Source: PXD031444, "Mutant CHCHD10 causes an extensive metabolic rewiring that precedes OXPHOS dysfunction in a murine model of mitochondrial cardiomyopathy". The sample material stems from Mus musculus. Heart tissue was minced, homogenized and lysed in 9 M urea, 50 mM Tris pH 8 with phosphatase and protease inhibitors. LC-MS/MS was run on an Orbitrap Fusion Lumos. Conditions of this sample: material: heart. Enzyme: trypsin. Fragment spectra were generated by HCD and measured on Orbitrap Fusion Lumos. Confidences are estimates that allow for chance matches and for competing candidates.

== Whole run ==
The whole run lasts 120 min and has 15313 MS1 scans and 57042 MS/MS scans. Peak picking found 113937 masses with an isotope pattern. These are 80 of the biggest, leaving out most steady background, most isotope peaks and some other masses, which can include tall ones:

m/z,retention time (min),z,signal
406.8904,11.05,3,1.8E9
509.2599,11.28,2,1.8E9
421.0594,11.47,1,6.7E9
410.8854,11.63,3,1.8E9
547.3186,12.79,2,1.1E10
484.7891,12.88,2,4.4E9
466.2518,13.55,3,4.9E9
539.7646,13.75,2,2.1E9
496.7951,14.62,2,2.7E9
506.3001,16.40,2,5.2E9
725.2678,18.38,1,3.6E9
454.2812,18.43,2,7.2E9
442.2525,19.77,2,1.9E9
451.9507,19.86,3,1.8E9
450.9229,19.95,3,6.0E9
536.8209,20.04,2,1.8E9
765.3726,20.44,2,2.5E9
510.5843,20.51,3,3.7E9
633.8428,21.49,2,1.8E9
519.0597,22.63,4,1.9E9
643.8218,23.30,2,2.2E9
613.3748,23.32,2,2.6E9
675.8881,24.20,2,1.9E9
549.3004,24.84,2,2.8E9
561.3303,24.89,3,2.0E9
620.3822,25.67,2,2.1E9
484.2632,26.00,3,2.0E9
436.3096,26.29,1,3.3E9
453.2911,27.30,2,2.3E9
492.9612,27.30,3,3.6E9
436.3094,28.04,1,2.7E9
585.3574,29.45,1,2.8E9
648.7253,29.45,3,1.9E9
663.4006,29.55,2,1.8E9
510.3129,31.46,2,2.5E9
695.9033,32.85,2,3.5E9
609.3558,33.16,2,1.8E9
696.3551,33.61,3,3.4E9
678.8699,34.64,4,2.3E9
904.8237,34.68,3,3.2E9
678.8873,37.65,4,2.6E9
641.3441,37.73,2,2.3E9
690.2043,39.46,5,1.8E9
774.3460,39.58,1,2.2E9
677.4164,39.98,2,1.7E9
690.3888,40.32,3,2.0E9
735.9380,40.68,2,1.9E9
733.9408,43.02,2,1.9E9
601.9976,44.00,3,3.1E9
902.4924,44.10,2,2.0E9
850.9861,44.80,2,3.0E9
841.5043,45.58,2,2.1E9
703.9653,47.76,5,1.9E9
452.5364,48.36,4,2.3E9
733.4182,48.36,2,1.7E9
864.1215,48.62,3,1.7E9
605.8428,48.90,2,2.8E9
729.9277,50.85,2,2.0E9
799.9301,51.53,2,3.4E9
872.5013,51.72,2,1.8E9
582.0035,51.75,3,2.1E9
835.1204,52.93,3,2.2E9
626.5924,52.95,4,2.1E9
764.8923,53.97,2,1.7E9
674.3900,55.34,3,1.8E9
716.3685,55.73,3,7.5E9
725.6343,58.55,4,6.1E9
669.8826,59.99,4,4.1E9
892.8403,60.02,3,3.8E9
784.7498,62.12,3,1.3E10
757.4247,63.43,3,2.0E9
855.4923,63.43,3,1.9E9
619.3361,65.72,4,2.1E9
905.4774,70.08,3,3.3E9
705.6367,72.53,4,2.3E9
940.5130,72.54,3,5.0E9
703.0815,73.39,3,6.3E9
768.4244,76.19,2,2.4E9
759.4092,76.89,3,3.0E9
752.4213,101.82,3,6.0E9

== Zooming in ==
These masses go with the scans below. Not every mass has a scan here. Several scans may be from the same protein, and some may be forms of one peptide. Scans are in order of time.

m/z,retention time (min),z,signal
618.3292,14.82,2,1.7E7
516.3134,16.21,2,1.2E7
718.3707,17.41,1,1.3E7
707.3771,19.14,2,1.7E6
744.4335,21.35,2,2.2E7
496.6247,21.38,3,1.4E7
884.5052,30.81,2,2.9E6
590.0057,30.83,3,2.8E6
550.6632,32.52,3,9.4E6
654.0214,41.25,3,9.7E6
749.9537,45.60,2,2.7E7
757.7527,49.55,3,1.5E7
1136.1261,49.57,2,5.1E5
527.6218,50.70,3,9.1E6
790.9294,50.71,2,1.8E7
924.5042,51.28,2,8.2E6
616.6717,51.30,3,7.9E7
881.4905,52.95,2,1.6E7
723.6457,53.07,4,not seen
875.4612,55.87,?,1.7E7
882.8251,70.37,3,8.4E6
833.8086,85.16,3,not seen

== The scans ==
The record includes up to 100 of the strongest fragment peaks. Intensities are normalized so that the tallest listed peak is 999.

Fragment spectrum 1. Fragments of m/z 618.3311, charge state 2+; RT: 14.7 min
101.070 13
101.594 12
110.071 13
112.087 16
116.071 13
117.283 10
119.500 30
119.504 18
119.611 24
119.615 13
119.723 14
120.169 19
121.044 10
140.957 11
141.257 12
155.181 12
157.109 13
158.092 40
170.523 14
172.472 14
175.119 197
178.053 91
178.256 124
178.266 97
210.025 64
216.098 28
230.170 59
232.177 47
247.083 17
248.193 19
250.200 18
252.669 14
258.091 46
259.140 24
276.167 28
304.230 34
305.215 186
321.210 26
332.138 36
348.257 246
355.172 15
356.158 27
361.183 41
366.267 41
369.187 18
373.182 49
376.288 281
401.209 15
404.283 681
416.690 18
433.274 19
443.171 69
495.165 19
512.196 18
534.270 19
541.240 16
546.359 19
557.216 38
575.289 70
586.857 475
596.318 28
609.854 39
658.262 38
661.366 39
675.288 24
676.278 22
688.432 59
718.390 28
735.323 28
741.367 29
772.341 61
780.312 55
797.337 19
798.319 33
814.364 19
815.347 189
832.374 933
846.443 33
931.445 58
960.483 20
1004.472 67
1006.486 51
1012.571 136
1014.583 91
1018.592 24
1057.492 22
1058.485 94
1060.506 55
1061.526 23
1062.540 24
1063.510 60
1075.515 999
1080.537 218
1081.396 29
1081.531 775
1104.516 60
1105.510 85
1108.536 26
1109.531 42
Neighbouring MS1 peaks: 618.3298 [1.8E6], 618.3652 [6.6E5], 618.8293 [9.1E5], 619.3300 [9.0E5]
Proposed peptide: (+304.21)-VPC(+57.02)GQNTR [very strong, 99%]
Source protein: Titin (Ttn, A2ASS6)
Labelled peaks: 175.119 y1, 276.167 y2, 575.289 y5, 735.323 y6, 832.374 y7, 416.690 y7^2, 404.283 b1, 661.366 b3, 718.390 b4, 846.443 b5, 960.483 b6, 1061.526 b7, 157.109 y1-H2O, 158.092 y1-NH3, 259.140 y2-NH3, 373.182 y3-NH3, 814.364 y7-H2O, 815.347 y7-NH3, 376.288 a1, 443.171 int(PC(+57.02)GQ), 557.216 int(PC(+57.02)GQN), 658.262 int(PC(+57.02)GQNT), 101.070 Q immonium, 112.087 R-NH3 immonium, 305.215 whole tag

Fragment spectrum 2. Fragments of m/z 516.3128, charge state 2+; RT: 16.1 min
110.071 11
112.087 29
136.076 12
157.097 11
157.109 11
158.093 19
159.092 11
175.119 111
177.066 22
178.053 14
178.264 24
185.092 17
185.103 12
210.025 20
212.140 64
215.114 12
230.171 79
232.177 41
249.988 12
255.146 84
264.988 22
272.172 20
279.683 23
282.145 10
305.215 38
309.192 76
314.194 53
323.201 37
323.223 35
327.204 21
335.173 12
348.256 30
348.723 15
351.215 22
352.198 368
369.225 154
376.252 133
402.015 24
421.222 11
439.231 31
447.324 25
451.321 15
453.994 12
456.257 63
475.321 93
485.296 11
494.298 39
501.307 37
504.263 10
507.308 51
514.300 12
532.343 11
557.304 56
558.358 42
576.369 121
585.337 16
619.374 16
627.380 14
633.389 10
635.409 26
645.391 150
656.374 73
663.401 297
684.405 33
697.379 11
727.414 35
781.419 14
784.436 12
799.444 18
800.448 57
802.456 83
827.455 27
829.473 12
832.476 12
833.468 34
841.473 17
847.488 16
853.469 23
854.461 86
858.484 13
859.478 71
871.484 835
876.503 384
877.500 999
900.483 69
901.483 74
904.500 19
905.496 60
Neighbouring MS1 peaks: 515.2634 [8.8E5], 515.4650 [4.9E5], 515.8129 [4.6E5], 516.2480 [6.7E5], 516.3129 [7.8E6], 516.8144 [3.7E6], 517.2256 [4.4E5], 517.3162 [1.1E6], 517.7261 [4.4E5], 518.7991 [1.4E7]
Proposed peptide: (+304.21)-AVTSPPR [very strong, 99%]
Source protein: Titin (Ttn, A2ASS6)
Labelled peaks: 175.119 y1, 272.172 y2, 369.225 y3, 456.257 y4, 557.304 y5, 656.374 y6, 376.252 b1, 475.321 b2, 576.369 b3, 663.401 b4, 157.109 y1-H2O, 158.093 y1-NH3, 255.146 y2-NH3, 351.215 y3-H2O, 352.198 y3-NH3, 439.231 y4-NH3, 558.358 b3-H2O, 645.391 b4-H2O, 348.256 a1, 447.324 a2, 635.409 a4, 507.308 prec-H2O^2, 282.145 int(SPP), 112.087 R-NH3 immonium, 305.215 whole tag

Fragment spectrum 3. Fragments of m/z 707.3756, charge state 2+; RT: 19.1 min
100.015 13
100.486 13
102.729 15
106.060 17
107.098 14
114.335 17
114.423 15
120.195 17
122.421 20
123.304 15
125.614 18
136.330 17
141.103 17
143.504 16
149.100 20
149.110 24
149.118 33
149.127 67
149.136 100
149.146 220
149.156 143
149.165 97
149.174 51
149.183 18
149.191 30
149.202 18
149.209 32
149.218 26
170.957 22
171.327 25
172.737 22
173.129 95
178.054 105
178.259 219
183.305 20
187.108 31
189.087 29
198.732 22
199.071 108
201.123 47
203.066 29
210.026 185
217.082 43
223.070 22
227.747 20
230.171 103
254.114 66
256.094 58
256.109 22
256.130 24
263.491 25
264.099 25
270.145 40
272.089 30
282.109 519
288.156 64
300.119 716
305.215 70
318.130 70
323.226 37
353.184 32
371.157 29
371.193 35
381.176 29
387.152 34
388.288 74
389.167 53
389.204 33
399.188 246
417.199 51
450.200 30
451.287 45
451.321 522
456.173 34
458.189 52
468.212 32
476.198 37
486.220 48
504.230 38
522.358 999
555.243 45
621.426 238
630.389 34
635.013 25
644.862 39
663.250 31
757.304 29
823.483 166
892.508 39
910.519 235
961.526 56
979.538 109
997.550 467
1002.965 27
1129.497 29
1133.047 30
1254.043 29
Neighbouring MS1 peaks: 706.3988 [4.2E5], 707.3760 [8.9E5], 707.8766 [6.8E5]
Proposed peptide: DTTVSSDSVAK(+304.21) [very strong, 99%]
Source protein: Titin (Ttn, A2ASS6)
Labelled peaks: 451.321 y1, 522.358 y2, 621.426 y3, 823.483 y5, 910.519 y6, 997.550 y7, 217.082 b2, 318.130 b3, 417.199 b4, 504.230 b5, 892.508 y6-H2O, 979.538 y7-H2O, 199.071 b2-H2O, 300.119 b3-H2O, 399.188 b4-H2O, 486.220 b5-H2O, 189.087 a2, 389.204 a4, 173.129 int(TV-CO), 187.108 int(VS), 201.123 int(TV), 203.066 int(SD), 270.145 int(TVS-H2O), 288.156 int(TVS), 389.167 int(VSSD), 305.215 whole tag

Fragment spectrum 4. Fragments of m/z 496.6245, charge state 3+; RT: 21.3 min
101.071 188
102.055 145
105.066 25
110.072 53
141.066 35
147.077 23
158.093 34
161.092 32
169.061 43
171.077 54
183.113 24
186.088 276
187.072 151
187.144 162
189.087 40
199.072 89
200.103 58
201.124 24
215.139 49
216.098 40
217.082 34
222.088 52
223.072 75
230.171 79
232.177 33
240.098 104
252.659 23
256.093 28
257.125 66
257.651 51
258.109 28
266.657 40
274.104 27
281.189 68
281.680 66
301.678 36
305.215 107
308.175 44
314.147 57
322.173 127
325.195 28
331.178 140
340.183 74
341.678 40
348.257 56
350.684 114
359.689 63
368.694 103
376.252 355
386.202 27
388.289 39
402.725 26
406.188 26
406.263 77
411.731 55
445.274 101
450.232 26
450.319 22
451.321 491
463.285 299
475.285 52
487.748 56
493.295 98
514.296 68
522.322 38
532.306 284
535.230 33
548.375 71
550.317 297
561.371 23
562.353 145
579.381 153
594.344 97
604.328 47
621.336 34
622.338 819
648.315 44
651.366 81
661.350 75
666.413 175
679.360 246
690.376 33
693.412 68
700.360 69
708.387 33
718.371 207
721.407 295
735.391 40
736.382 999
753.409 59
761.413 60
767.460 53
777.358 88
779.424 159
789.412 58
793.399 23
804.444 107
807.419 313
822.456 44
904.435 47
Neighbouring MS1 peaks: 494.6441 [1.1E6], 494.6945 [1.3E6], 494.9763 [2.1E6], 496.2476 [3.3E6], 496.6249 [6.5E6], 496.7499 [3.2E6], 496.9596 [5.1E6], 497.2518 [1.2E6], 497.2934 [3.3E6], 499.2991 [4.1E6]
Proposed peptide: (+304.21)-TSEVTSQK(+304.21) [very strong, 99%]
Source protein: Titin (Ttn, A2ASS6) (or a close relative)
Labelled peaks: 451.321 y1, 579.381 y2, 666.413 y3, 767.460 y4, 406.263 b1, 493.295 b2, 622.338 b3, 721.407 b4, 822.456 b5, 561.371 y2-H2O, 562.353 y2-NH3, 281.680 y2-NH3^2, 325.195 y3-NH3^2, 475.285 b2-H2O, 604.328 b3-H2O, 804.444 b5-H2O, 594.344 a3, 693.412 a4, 101.071 Q immonium, 102.055 E immonium, 305.215 whole tag

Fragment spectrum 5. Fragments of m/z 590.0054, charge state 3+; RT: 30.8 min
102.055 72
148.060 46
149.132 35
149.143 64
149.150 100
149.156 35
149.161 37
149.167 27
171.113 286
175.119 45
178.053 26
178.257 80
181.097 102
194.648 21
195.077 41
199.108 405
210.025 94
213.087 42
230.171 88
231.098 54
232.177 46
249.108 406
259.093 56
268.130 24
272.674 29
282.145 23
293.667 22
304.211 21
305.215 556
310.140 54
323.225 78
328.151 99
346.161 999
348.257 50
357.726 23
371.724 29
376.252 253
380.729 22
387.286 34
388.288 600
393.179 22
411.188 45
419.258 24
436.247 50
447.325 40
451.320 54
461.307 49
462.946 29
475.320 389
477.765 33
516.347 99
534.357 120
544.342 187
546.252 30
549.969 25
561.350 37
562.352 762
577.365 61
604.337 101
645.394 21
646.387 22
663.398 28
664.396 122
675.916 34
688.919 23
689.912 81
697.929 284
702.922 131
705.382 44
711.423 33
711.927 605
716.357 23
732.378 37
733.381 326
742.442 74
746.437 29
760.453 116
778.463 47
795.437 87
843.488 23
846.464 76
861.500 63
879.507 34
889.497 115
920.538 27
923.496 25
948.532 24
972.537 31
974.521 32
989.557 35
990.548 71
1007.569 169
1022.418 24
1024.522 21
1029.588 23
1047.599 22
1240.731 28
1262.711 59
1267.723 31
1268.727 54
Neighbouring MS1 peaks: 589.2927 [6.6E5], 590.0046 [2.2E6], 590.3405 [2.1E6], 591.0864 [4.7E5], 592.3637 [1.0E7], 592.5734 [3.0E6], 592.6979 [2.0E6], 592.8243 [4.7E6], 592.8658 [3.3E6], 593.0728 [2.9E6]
Proposed peptide: (+304.21)-AVSPTETK(+304.21)PTE [very strong, 99%]
Source protein: Titin (Ttn, A2ASS6)
Labelled peaks: 148.060 y1, 249.108 y2, 346.161 y3, 778.463 y4, 879.507 y5, 376.252 b1, 475.320 b2, 562.352 b3, 760.453 b5, 889.497 b6, 990.548 b7, 711.927 b8^2, 231.098 y2-H2O, 328.151 y3-H2O, 380.729 y4-H2O^2, 861.500 y5-H2O, 544.342 b3-H2O, 742.442 b5-H2O, 972.537 b7-H2O, 702.922 b8-H2O^2, 348.257 a1, 447.325 a2, 534.357 a3, 171.113 int(PT-CO), 181.097 int(PT-H2O), 199.108 int(PT), 663.398 int(ETK(+304.21)), 102.055 E immonium, 305.215 whole tag

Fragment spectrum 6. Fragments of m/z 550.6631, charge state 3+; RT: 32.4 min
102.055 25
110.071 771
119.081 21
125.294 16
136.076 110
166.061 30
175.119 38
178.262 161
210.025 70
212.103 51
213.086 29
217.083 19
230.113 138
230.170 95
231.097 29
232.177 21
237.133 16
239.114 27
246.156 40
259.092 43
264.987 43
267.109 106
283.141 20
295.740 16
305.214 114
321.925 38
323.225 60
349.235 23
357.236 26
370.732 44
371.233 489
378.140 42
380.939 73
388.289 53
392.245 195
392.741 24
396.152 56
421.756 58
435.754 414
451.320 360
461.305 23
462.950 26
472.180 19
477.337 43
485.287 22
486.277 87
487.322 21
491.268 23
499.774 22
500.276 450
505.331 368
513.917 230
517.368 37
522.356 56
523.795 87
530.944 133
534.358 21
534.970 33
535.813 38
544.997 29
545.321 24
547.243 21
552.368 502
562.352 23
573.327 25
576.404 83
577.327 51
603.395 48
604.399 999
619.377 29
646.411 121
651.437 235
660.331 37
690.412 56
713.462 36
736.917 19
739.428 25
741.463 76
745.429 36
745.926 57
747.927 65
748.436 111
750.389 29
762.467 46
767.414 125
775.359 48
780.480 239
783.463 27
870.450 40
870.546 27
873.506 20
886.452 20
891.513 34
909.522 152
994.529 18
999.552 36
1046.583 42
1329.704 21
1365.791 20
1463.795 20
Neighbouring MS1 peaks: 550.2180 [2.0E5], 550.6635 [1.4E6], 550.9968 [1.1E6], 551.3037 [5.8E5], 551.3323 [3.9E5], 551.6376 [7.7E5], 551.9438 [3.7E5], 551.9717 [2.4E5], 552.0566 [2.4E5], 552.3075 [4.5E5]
Proposed peptide: (+304.21)-SIVHEEVTK(+304.21) [very strong, 99%]
Source protein: Titin (Ttn, A2ASS6)
Labelled peaks: 451.320 y1, 552.368 y2, 651.437 y3, 780.480 y4, 909.522 y5, 1046.583 y6, 523.795 y6^2, 573.327 y7^2, 392.245 b1, 505.331 b2, 604.399 b3, 741.463 b4, 371.233 b4^2, 435.754 b5^2, 999.552 b6, 500.276 b6^2, 534.358 y2-H2O, 762.467 y4-H2O, 891.513 y5-H2O, 487.322 b2-H2O, 491.268 b6-H2O^2, 477.337 a2, 576.404 a3, 713.462 a4, 231.097 int(EE-CO), 237.133 int(VH), 239.114 int(HE-CO), 259.092 int(EE), 267.109 int(HE), 378.140 int(HEE-H2O), 396.152 int(HEE), 102.055 E immonium, 110.071 H immonium, 305.214 whole tag

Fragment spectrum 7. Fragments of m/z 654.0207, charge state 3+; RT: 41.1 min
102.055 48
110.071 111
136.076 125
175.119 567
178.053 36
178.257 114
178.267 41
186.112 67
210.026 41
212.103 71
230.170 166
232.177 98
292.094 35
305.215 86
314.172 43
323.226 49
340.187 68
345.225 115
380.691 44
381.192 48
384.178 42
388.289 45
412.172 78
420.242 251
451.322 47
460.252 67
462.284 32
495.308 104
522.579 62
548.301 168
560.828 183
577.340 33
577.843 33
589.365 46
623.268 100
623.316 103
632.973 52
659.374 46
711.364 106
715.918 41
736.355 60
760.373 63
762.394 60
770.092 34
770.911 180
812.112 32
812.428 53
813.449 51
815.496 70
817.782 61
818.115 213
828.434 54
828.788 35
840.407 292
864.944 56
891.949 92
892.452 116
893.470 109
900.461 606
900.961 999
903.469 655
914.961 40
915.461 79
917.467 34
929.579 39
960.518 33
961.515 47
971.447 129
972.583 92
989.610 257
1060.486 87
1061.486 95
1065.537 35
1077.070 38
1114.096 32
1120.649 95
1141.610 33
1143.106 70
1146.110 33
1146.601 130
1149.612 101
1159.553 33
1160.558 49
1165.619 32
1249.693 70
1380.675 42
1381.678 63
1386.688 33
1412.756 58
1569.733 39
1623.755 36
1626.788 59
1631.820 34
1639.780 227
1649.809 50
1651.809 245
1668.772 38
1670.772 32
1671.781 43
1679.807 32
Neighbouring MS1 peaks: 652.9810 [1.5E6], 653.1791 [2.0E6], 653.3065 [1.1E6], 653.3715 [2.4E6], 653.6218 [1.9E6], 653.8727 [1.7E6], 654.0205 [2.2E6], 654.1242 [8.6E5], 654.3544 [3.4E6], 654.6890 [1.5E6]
Proposed peptide: (+304.21)-DQYEMPGK(+304.21)LDR [very strong, 99%]
Source protein: Titin (Ttn, A2ASS6)
Labelled peaks: 175.119 y1, 989.610 y6, 495.308 y6^2, 1120.649 y7, 560.828 y7^2, 1249.693 y8, 1412.756 y9, 770.911 y10^2, 420.242 b1, 548.301 b2, 711.364 b3, 840.407 b4, 971.447 b5, 893.470 b10^2, 972.583 y6-NH3, 762.394 y10-NH3^2, 815.496 int(PGK(+304.21)LD), 102.055 E immonium, 136.076 Y immonium, 305.215 whole tag

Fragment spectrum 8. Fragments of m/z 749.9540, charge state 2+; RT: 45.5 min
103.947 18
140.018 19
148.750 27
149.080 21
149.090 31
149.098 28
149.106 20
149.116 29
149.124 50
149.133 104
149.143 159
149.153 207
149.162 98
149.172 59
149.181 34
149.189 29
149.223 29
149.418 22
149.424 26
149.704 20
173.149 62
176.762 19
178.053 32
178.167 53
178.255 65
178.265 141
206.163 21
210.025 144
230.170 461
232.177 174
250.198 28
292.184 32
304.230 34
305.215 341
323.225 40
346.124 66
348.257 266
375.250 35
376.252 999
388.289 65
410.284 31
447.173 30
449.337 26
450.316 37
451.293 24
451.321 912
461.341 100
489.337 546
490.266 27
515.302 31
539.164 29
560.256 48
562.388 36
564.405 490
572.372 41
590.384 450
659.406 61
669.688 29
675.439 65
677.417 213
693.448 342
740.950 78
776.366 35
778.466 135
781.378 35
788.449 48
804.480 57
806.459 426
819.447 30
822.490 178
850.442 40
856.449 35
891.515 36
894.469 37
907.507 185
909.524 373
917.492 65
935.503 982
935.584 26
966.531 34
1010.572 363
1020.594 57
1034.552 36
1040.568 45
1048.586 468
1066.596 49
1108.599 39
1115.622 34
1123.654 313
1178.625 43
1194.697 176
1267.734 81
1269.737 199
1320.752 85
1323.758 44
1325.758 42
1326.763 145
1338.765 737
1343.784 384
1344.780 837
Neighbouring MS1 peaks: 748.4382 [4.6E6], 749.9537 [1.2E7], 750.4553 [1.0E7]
Proposed peptide: (+304.21)-ALTSEEIK(+304.21) [very strong, 99%]
Source protein: Titin (Ttn, A2ASS6)
Labelled peaks: 451.321 y1, 564.405 y2, 693.448 y3, 822.490 y4, 909.524 y5, 1010.572 y6, 1123.654 y7, 376.252 b1, 489.337 b2, 590.384 b3, 677.417 b4, 806.459 b5, 935.503 b6, 1048.586 b7, 675.439 y3-H2O, 804.480 y4-H2O, 891.515 y5-H2O, 572.372 b3-H2O, 659.406 b4-H2O, 788.449 b5-H2O, 917.492 b6-H2O, 348.257 a1, 461.341 a2, 562.388 a3, 778.466 a5, 907.507 a6, 1020.594 a7, 740.950 prec-H2O^2, 346.124 int(SEE), 447.173 int(TSEE), 305.215 whole tag

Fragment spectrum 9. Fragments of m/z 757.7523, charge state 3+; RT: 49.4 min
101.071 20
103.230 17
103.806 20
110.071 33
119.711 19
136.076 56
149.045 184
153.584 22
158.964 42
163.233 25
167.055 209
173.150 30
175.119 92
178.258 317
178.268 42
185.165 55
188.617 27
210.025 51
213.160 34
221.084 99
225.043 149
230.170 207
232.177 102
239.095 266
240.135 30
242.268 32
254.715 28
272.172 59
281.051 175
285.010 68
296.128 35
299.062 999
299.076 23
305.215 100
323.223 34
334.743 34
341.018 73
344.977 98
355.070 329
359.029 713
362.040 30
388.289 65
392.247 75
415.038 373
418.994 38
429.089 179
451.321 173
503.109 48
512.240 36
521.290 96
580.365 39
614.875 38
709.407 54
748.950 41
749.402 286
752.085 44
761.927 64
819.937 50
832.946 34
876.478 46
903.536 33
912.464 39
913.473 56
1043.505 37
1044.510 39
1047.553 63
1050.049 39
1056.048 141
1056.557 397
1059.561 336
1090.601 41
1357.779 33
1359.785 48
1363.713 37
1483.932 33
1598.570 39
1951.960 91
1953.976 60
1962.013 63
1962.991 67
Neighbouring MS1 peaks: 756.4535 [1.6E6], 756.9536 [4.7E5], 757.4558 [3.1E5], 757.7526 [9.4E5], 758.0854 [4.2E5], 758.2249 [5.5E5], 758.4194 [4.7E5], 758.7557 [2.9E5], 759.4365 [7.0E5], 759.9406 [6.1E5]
Proposed peptide: (+304.21)-SELDYMSK(+304.21)EEK(+304.21) [strong, 90%]
Source protein: Titin (Ttn, A2ASS6)
Labelled peaks: 451.321 y1, 580.365 y2, 709.407 y3, 614.875 y5^2, 1359.785 y6, 761.927 y7^2, 392.247 b1, 521.290 b2, 749.402 b4, 912.464 b5, 1043.505 b6, 136.076 Y immonium, 305.215 whole tag, 1044.510 b6 isotope

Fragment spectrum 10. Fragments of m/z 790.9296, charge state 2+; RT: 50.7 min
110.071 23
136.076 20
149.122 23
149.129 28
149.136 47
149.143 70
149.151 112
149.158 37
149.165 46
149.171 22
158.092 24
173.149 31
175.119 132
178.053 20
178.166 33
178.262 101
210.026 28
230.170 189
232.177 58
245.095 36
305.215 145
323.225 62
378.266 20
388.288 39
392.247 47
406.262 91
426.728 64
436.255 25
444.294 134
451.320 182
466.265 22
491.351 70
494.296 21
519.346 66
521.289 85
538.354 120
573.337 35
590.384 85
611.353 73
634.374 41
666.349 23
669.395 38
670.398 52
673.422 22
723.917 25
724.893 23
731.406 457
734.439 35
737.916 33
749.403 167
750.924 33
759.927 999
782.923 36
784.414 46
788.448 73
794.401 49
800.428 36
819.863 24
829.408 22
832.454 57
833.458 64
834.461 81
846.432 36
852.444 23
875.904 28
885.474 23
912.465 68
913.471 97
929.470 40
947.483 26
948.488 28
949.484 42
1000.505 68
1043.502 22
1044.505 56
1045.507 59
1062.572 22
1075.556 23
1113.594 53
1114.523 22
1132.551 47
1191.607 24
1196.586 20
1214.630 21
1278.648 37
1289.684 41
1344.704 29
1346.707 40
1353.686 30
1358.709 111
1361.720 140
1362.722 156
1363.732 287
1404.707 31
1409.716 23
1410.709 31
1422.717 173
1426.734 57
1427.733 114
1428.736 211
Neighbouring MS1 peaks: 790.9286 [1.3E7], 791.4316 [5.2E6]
Relative to scan 9, the neutral mass is about 690.39 Da lighter. Shared peaks include that scan's b1, b2, b4, b5, b6 and y1. Shifted by that mass: scan 9's y6 to 669.395 (y3 here).
Proposed peptide: (+304.21)-SELDYMSK(+304.21) [strong, 90%]
Source protein: Titin (Ttn, A2ASS6)
Labelled peaks: 451.320 y1, 538.354 y2, 669.395 y3, 832.454 y4, 947.483 y5, 392.247 b1, 521.289 b2, 634.374 b3, 749.403 b4, 912.465 b5, 1043.502 b6, 929.470 y5-H2O, 136.076 Y immonium, 305.215 whole tag, 948.488 y5 isotope

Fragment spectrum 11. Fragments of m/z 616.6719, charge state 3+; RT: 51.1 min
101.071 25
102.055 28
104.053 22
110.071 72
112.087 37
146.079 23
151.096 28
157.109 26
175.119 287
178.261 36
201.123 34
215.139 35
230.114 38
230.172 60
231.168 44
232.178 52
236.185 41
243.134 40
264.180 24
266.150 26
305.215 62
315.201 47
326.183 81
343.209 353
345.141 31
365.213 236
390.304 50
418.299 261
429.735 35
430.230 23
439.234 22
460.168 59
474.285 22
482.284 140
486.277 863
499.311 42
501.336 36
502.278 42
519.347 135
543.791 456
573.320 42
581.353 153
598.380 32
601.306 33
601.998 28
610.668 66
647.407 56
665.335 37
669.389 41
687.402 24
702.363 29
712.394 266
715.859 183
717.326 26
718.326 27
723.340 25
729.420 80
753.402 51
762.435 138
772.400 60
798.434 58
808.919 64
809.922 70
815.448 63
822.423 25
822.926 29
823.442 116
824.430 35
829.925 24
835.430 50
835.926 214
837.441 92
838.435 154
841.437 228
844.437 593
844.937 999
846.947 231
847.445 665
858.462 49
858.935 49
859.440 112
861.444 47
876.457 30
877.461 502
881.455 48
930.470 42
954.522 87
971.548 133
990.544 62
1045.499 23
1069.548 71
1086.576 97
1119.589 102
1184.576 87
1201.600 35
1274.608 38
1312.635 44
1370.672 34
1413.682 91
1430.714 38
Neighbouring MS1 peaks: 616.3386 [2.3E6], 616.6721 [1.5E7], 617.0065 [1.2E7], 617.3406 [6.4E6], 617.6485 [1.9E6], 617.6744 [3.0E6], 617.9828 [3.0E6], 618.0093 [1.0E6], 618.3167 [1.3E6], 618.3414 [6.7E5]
Proposed peptide: (+304.21)-LTQDDLEMVRPAR [very strong, 99%]
Source protein: Titin (Ttn, A2ASS6)
Labelled peaks: 175.119 y1, 343.209 y3, 499.311 y4, 598.380 y5, 729.420 y6, 365.213 y6^2, 858.462 y7, 429.735 y7^2, 971.548 y8, 486.277 y8^2, 1086.576 y9, 543.791 y9^2, 1201.600 y10, 601.306 y10^2, 665.335 y11^2, 1430.714 y12, 715.859 y12^2, 418.299 b1, 519.347 b2, 647.407 b3, 762.435 b4, 877.461 b5, 990.544 b6, 1119.589 b7, 753.402 b10^2, 837.441 b12^2, 157.109 y1-H2O, 326.183 y3-NH3, 482.284 y4-NH3, 581.353 y5-NH3, 712.394 y6-NH3, 841.437 y7-NH3, 954.522 y8-NH3, 1069.548 y9-NH3, 1184.576 y10-NH3, 1312.635 y11-NH3, 1413.682 y12-NH3, 501.336 b2-H2O, 390.304 a1, 610.668 prec-H2O^3, 215.139 int(LE-CO), 230.114 int(TQ), 243.134 int(LE), 345.141 int(TQD), 460.168 int(TQDD), 101.071 Q immonium, 102.055 E immonium, 104.053 M immonium, 112.087 R-NH3 immonium, 305.215 whole tag

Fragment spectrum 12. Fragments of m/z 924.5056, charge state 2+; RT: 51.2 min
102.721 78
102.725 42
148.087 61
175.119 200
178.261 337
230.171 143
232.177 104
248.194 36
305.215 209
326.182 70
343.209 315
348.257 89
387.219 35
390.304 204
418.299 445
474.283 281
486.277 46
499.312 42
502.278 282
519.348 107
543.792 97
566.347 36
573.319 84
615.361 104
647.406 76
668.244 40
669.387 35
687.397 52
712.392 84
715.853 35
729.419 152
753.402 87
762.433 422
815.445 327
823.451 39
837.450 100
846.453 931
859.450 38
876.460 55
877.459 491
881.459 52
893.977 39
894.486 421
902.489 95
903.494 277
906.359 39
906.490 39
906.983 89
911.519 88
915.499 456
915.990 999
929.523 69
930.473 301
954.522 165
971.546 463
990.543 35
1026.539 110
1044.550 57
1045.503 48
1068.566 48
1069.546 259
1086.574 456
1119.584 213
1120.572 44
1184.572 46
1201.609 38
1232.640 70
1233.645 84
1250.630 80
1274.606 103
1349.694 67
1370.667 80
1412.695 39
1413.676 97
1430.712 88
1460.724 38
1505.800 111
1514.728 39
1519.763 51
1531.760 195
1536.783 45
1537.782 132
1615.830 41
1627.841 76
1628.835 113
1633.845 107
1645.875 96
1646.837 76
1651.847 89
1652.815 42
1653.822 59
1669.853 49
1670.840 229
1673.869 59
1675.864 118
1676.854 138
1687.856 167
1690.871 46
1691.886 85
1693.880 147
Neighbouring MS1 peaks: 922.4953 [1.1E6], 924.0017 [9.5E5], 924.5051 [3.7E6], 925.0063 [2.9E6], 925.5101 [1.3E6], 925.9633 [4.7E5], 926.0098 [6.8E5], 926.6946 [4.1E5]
Same neutral mass as scan 11, at another charge and at about the same time. Recurring here: scan 11's y6, y8, y8^2, y9, y9^2, y10, y12 and y12^2.
Proposed peptide: (+304.21)-LTQDDLEMVRPAR [very strong, 99%]
Source protein: Titin (Ttn, A2ASS6)
Labelled peaks: 175.119 y1, 343.209 y3, 499.312 y4, 729.419 y6, 971.546 y8, 486.277 y8^2, 1086.574 y9, 543.792 y9^2, 1201.609 y10, 1430.712 y12, 715.853 y12^2, 418.299 b1, 519.348 b2, 647.406 b3, 762.433 b4, 877.459 b5, 990.543 b6, 1119.584 b7, 1250.630 b8, 1349.694 b9, 1505.800 b10, 753.402 b10^2, 837.450 b12^2, 326.182 y3-NH3, 712.392 y6-NH3, 954.522 y8-NH3, 1068.566 y9-H2O, 1069.546 y9-NH3, 1184.572 y10-NH3, 1412.695 y12-H2O, 1413.676 y12-NH3, 859.450 b5-H2O, 390.304 a1, 915.499 prec-H2O^2, 915.990 prec-NH3^2, 387.219 int(MVR), 305.215 whole tag

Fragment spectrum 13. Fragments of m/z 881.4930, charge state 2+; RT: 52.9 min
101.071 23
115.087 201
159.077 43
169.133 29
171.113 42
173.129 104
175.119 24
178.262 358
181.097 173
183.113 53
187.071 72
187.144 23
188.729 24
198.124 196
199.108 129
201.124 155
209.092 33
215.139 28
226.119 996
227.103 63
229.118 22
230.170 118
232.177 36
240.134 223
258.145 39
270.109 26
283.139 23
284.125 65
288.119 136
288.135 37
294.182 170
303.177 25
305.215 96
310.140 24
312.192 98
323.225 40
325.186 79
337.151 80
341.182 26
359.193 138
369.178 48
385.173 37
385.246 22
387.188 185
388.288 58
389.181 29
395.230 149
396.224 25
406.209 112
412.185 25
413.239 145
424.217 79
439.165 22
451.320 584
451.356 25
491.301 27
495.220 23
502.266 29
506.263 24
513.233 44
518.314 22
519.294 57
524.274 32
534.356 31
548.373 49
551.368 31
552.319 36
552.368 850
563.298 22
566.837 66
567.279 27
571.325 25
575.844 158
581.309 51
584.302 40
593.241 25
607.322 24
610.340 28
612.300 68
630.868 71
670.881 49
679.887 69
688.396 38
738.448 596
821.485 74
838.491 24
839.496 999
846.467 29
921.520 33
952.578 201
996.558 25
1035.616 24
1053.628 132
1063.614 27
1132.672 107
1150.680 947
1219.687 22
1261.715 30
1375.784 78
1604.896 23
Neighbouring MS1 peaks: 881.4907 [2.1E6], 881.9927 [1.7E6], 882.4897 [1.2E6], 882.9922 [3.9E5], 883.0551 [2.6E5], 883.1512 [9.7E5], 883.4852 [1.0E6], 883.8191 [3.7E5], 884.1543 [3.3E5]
Proposed peptide: VTGEPQPTITWTK(+304.21) [very strong, 99%]
Source protein: Titin (Ttn, A2ASS6)
Labelled peaks: 451.320 y1, 552.368 y2, 738.448 y3, 839.496 y4, 952.578 y5, 1053.628 y6, 1150.680 y7, 575.844 y7^2, 1375.784 y9, 688.396 y9^2, 201.124 b2, 258.145 b3, 387.188 b4, 612.300 b6, 534.356 y2-H2O, 821.485 y4-H2O, 1035.616 y6-H2O, 518.314 y6-H2O^2, 1132.672 y7-H2O, 566.837 y7-H2O^2, 1261.715 y8-NH3, 630.868 y8-H2O^2, 679.887 y9-NH3^2, 183.113 b2-H2O, 240.134 b3-H2O, 369.178 b4-H2O, 173.129 a2, 359.193 a4, 584.302 a6, 159.077 int(TG), 171.113 int(PT-CO), 181.097 int(PT-H2O), 187.071 int(GE), 187.144 int(TI-CO), 198.124 int(PQ-CO), 199.108 int(PT), 209.092 int(EP-H2O), 215.139 int(TI), 226.119 int(PQ), 227.103 int(EP), 270.109 int(TGE-H2O), 284.125 int(GEP), 288.119 int(TGE), 288.135 int(TW), 294.182 int(PTI-H2O), 312.192 int(PTI), 385.173 int(TGEP), 389.181 int(TWT), 412.185 int(GEPQ), 413.239 int(PTIT), 424.217 int(PQPT), 502.266 int(TITW), 101.071 Q immonium, 305.215 whole tag

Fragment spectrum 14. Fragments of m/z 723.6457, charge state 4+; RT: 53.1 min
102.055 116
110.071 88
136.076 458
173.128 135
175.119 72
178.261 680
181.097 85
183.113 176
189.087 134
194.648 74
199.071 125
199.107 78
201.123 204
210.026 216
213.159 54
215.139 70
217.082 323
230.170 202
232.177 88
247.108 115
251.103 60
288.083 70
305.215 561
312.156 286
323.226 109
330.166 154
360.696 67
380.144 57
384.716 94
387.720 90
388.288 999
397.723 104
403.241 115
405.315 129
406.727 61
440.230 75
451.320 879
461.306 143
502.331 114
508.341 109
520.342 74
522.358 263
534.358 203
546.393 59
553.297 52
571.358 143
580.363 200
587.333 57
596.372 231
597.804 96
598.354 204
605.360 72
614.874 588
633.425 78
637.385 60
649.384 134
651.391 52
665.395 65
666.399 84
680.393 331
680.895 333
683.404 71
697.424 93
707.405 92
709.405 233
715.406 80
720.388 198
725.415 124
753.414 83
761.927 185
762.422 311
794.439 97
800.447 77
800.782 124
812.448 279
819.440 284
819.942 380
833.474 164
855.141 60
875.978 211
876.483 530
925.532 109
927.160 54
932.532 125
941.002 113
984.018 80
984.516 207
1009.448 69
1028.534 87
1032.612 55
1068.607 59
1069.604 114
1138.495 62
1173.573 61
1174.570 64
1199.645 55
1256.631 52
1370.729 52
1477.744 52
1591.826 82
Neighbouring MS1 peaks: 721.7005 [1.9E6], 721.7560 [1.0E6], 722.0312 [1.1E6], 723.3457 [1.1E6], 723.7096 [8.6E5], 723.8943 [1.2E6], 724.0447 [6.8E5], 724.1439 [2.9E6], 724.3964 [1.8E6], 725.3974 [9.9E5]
Relative to scan 9, this peptide measures about 620.32 Da heavier. The peaks in common include that scan's y1, y2, y3, y5^2 and y7^2.
Proposed peptide: LSEYK(+304.21)SELDYMSK(+304.21)EEK(+304.21) [very strong, 99%]
Source protein: Titin (Ttn, A2ASS6)
Labelled peaks: 451.320 y1, 580.363 y2, 709.405 y3, 571.358 y4^2, 614.874 y5^2, 680.393 y6^2, 761.927 y7^2, 819.440 y8^2, 875.978 y9^2, 984.018 y11^2, 800.447 y12^3, 201.123 b2, 330.166 b3, 925.532 b5, 753.414 y7-NH3^2, 183.113 b2-H2O, 312.156 b3-H2O, 173.128 a2, 380.144 int(SEY), 649.384 int(K(+304.21)SE), 665.395 int(YK(+304.21)S-H2O), 683.404 int(YK(+304.21)S), 707.405 int(EYK(+304.21)-H2O), 725.415 int(EYK(+304.21)), 812.448 int(SEYK(+304.21)), 102.055 E immonium, 136.076 Y immonium, 305.215 whole tag, 680.895 y6^2 isotope, 762.422 y7^2 isotope, 800.782 y12^3 isotope, 819.942 y8^2 isotope

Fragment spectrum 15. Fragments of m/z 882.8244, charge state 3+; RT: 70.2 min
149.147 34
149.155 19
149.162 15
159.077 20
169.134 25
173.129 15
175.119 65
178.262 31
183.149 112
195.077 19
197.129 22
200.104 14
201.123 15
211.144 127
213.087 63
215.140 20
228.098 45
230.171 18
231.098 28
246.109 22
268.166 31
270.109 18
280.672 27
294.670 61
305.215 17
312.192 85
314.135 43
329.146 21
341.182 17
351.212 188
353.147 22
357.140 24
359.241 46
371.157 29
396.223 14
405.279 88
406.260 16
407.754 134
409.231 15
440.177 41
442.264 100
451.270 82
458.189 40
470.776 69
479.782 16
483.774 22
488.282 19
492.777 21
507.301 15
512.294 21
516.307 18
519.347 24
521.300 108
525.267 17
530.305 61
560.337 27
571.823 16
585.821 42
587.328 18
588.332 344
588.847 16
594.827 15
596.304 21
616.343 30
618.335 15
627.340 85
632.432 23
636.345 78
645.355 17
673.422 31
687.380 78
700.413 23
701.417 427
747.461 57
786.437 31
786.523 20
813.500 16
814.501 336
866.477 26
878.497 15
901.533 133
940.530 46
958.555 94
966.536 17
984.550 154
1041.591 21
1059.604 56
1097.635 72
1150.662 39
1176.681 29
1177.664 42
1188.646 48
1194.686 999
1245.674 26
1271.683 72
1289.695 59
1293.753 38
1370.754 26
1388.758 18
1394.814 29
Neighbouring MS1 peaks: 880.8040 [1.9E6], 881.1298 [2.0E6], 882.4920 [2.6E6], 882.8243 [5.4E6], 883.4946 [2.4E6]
Proposed peptide: (+304.21)-M(+15.99)AEILSGTETVPLTPVAQEALR [strong, 90%]
Source protein: Titin (Ttn, A2ASS6)
Labelled peaks: 175.119 y1, 359.241 y3, 488.282 y4, 616.343 y5, 687.380 y6, 984.550 y9, 492.777 y9^2, 1097.635 y10, 1194.686 y11, 1293.753 y12, 1394.814 y13, 878.497 b5, 866.477 y8-NH3, 966.536 y9-H2O, 483.774 y9-H2O^2, 1176.681 y11-H2O, 1177.664 y11-NH3, 588.847 y11-H2O^2, 588.332 b3-CH4SO, 701.417 b4-CH4SO, 814.501 b5-CH4SO, 901.533 b6-CH4SO, 958.555 b7-CH4SO, 1059.604 b8-CH4SO, 1188.646 b9-CH4SO, 1289.695 b10-CH4SO, 1388.758 b11-CH4SO, 228.098 int(SGT-H2O), 246.109 int(SGT), 268.166 int(PVA), 312.192 int(PLT), 329.146 int(AQE), 396.223 int(PVAQ), 525.267 int(PVAQE), 596.304 int(PVAQEA), 305.215 whole tag

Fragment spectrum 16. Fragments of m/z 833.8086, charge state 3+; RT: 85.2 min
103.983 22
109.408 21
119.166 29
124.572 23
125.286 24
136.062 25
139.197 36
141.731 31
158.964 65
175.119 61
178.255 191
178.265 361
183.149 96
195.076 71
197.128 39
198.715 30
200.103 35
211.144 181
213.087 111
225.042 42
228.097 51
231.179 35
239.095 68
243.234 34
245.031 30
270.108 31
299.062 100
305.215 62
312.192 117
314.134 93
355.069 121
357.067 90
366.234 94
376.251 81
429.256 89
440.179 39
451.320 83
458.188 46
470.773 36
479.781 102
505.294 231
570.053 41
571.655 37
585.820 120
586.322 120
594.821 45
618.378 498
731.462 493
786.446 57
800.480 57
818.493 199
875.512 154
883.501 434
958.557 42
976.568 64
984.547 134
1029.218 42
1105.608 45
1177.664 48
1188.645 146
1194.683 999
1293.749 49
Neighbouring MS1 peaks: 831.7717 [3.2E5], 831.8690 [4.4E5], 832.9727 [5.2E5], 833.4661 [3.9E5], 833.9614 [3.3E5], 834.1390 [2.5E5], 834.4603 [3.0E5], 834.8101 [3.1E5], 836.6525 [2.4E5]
Compared with scan 15, this peptide measures about 147.05 Da lighter. Recurring here: scan 15's y1, y9, y11 and y12. Shifted by that mass: scan 15's b5 to 731.462 (b4 here).
Proposed peptide: (+304.21)-AEILSGTETVPLTPVAQEALR [very strong, 99%]
Source protein: Titin (Ttn, A2ASS6)
Labelled peaks: 175.119 y1, 786.446 y7, 883.501 y8, 984.547 y9, 1194.683 y11, 1293.749 y12, 376.251 b1, 505.294 b2, 618.378 b3, 731.462 b4, 818.493 b5, 875.512 b6, 976.568 b7, 1105.608 b8, 1177.664 y11-NH3, 800.480 b5-H2O, 958.557 b7-H2O, 1188.645 b9-H2O, 183.149 int(PL-CO), 197.128 int(VP), 200.103 int(AQ), 211.144 int(PL), 312.192 int(PLT), 305.215 whole tag

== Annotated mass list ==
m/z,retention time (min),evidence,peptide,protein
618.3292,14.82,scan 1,(+304.21)-VPC(+57.02)GQNTR,Ttn
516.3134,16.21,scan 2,(+304.21)-AVTSPPR,Ttn
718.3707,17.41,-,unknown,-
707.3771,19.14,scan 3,DTTVSSDSVAK(+304.21),Ttn
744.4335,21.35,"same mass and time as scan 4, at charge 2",(+304.21)-TSEVTSQK(+304.21),Ttn (or a close relative)
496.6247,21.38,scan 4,(+304.21)-TSEVTSQK(+304.21),Ttn (or a close relative)
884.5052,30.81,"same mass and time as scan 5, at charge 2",(+304.21)-AVSPTETK(+304.21)PTE,Ttn
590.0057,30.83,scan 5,(+304.21)-AVSPTETK(+304.21)PTE,Ttn
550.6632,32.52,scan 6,(+304.21)-SIVHEEVTK(+304.21),Ttn
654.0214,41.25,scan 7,(+304.21)-DQYEMPGK(+304.21)LDR,Ttn
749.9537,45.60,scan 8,(+304.21)-ALTSEEIK(+304.21),Ttn
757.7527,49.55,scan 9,(+304.21)-SELDYMSK(+304.21)EEK(+304.21),Ttn
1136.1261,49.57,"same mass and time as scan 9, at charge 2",(+304.21)-SELDYMSK(+304.21)EEK(+304.21),Ttn
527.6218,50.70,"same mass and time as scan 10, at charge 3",(+304.21)-SELDYMSK(+304.21),Ttn
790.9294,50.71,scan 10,(+304.21)-SELDYMSK(+304.21),Ttn
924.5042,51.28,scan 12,(+304.21)-LTQDDLEMVRPAR,Ttn
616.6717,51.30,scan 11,(+304.21)-LTQDDLEMVRPAR,Ttn
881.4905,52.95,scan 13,VTGEPQPTITWTK(+304.21),Ttn
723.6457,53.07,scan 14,LSEYK(+304.21)SELDYMSK(+304.21)EEK(+304.21),Ttn
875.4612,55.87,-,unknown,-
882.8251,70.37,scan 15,(+304.21)-M(+15.99)AEILSGTETVPLTPVAQEALR,Ttn
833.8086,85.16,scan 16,(+304.21)-AEILSGTETVPLTPVAQEALR,Ttn

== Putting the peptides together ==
- Scans 1, 2, 3, 4, 5, 6, 7, 8, 9, 10, 11, 12, 13, 14, 15 and 16: 15 peptides of Titin (Ttn, A2ASS6). These scans cover residues 33703-33724, 33796-33806, 33844-33856, 34004-34019, 34174-34181, 34448-34454, 34486-34496, 34649-34659, 34664-34676, 34746-34753, 34765-34772 and 34808-34816 of its 35213 residues. 1 of the peptides could also come from a close relative.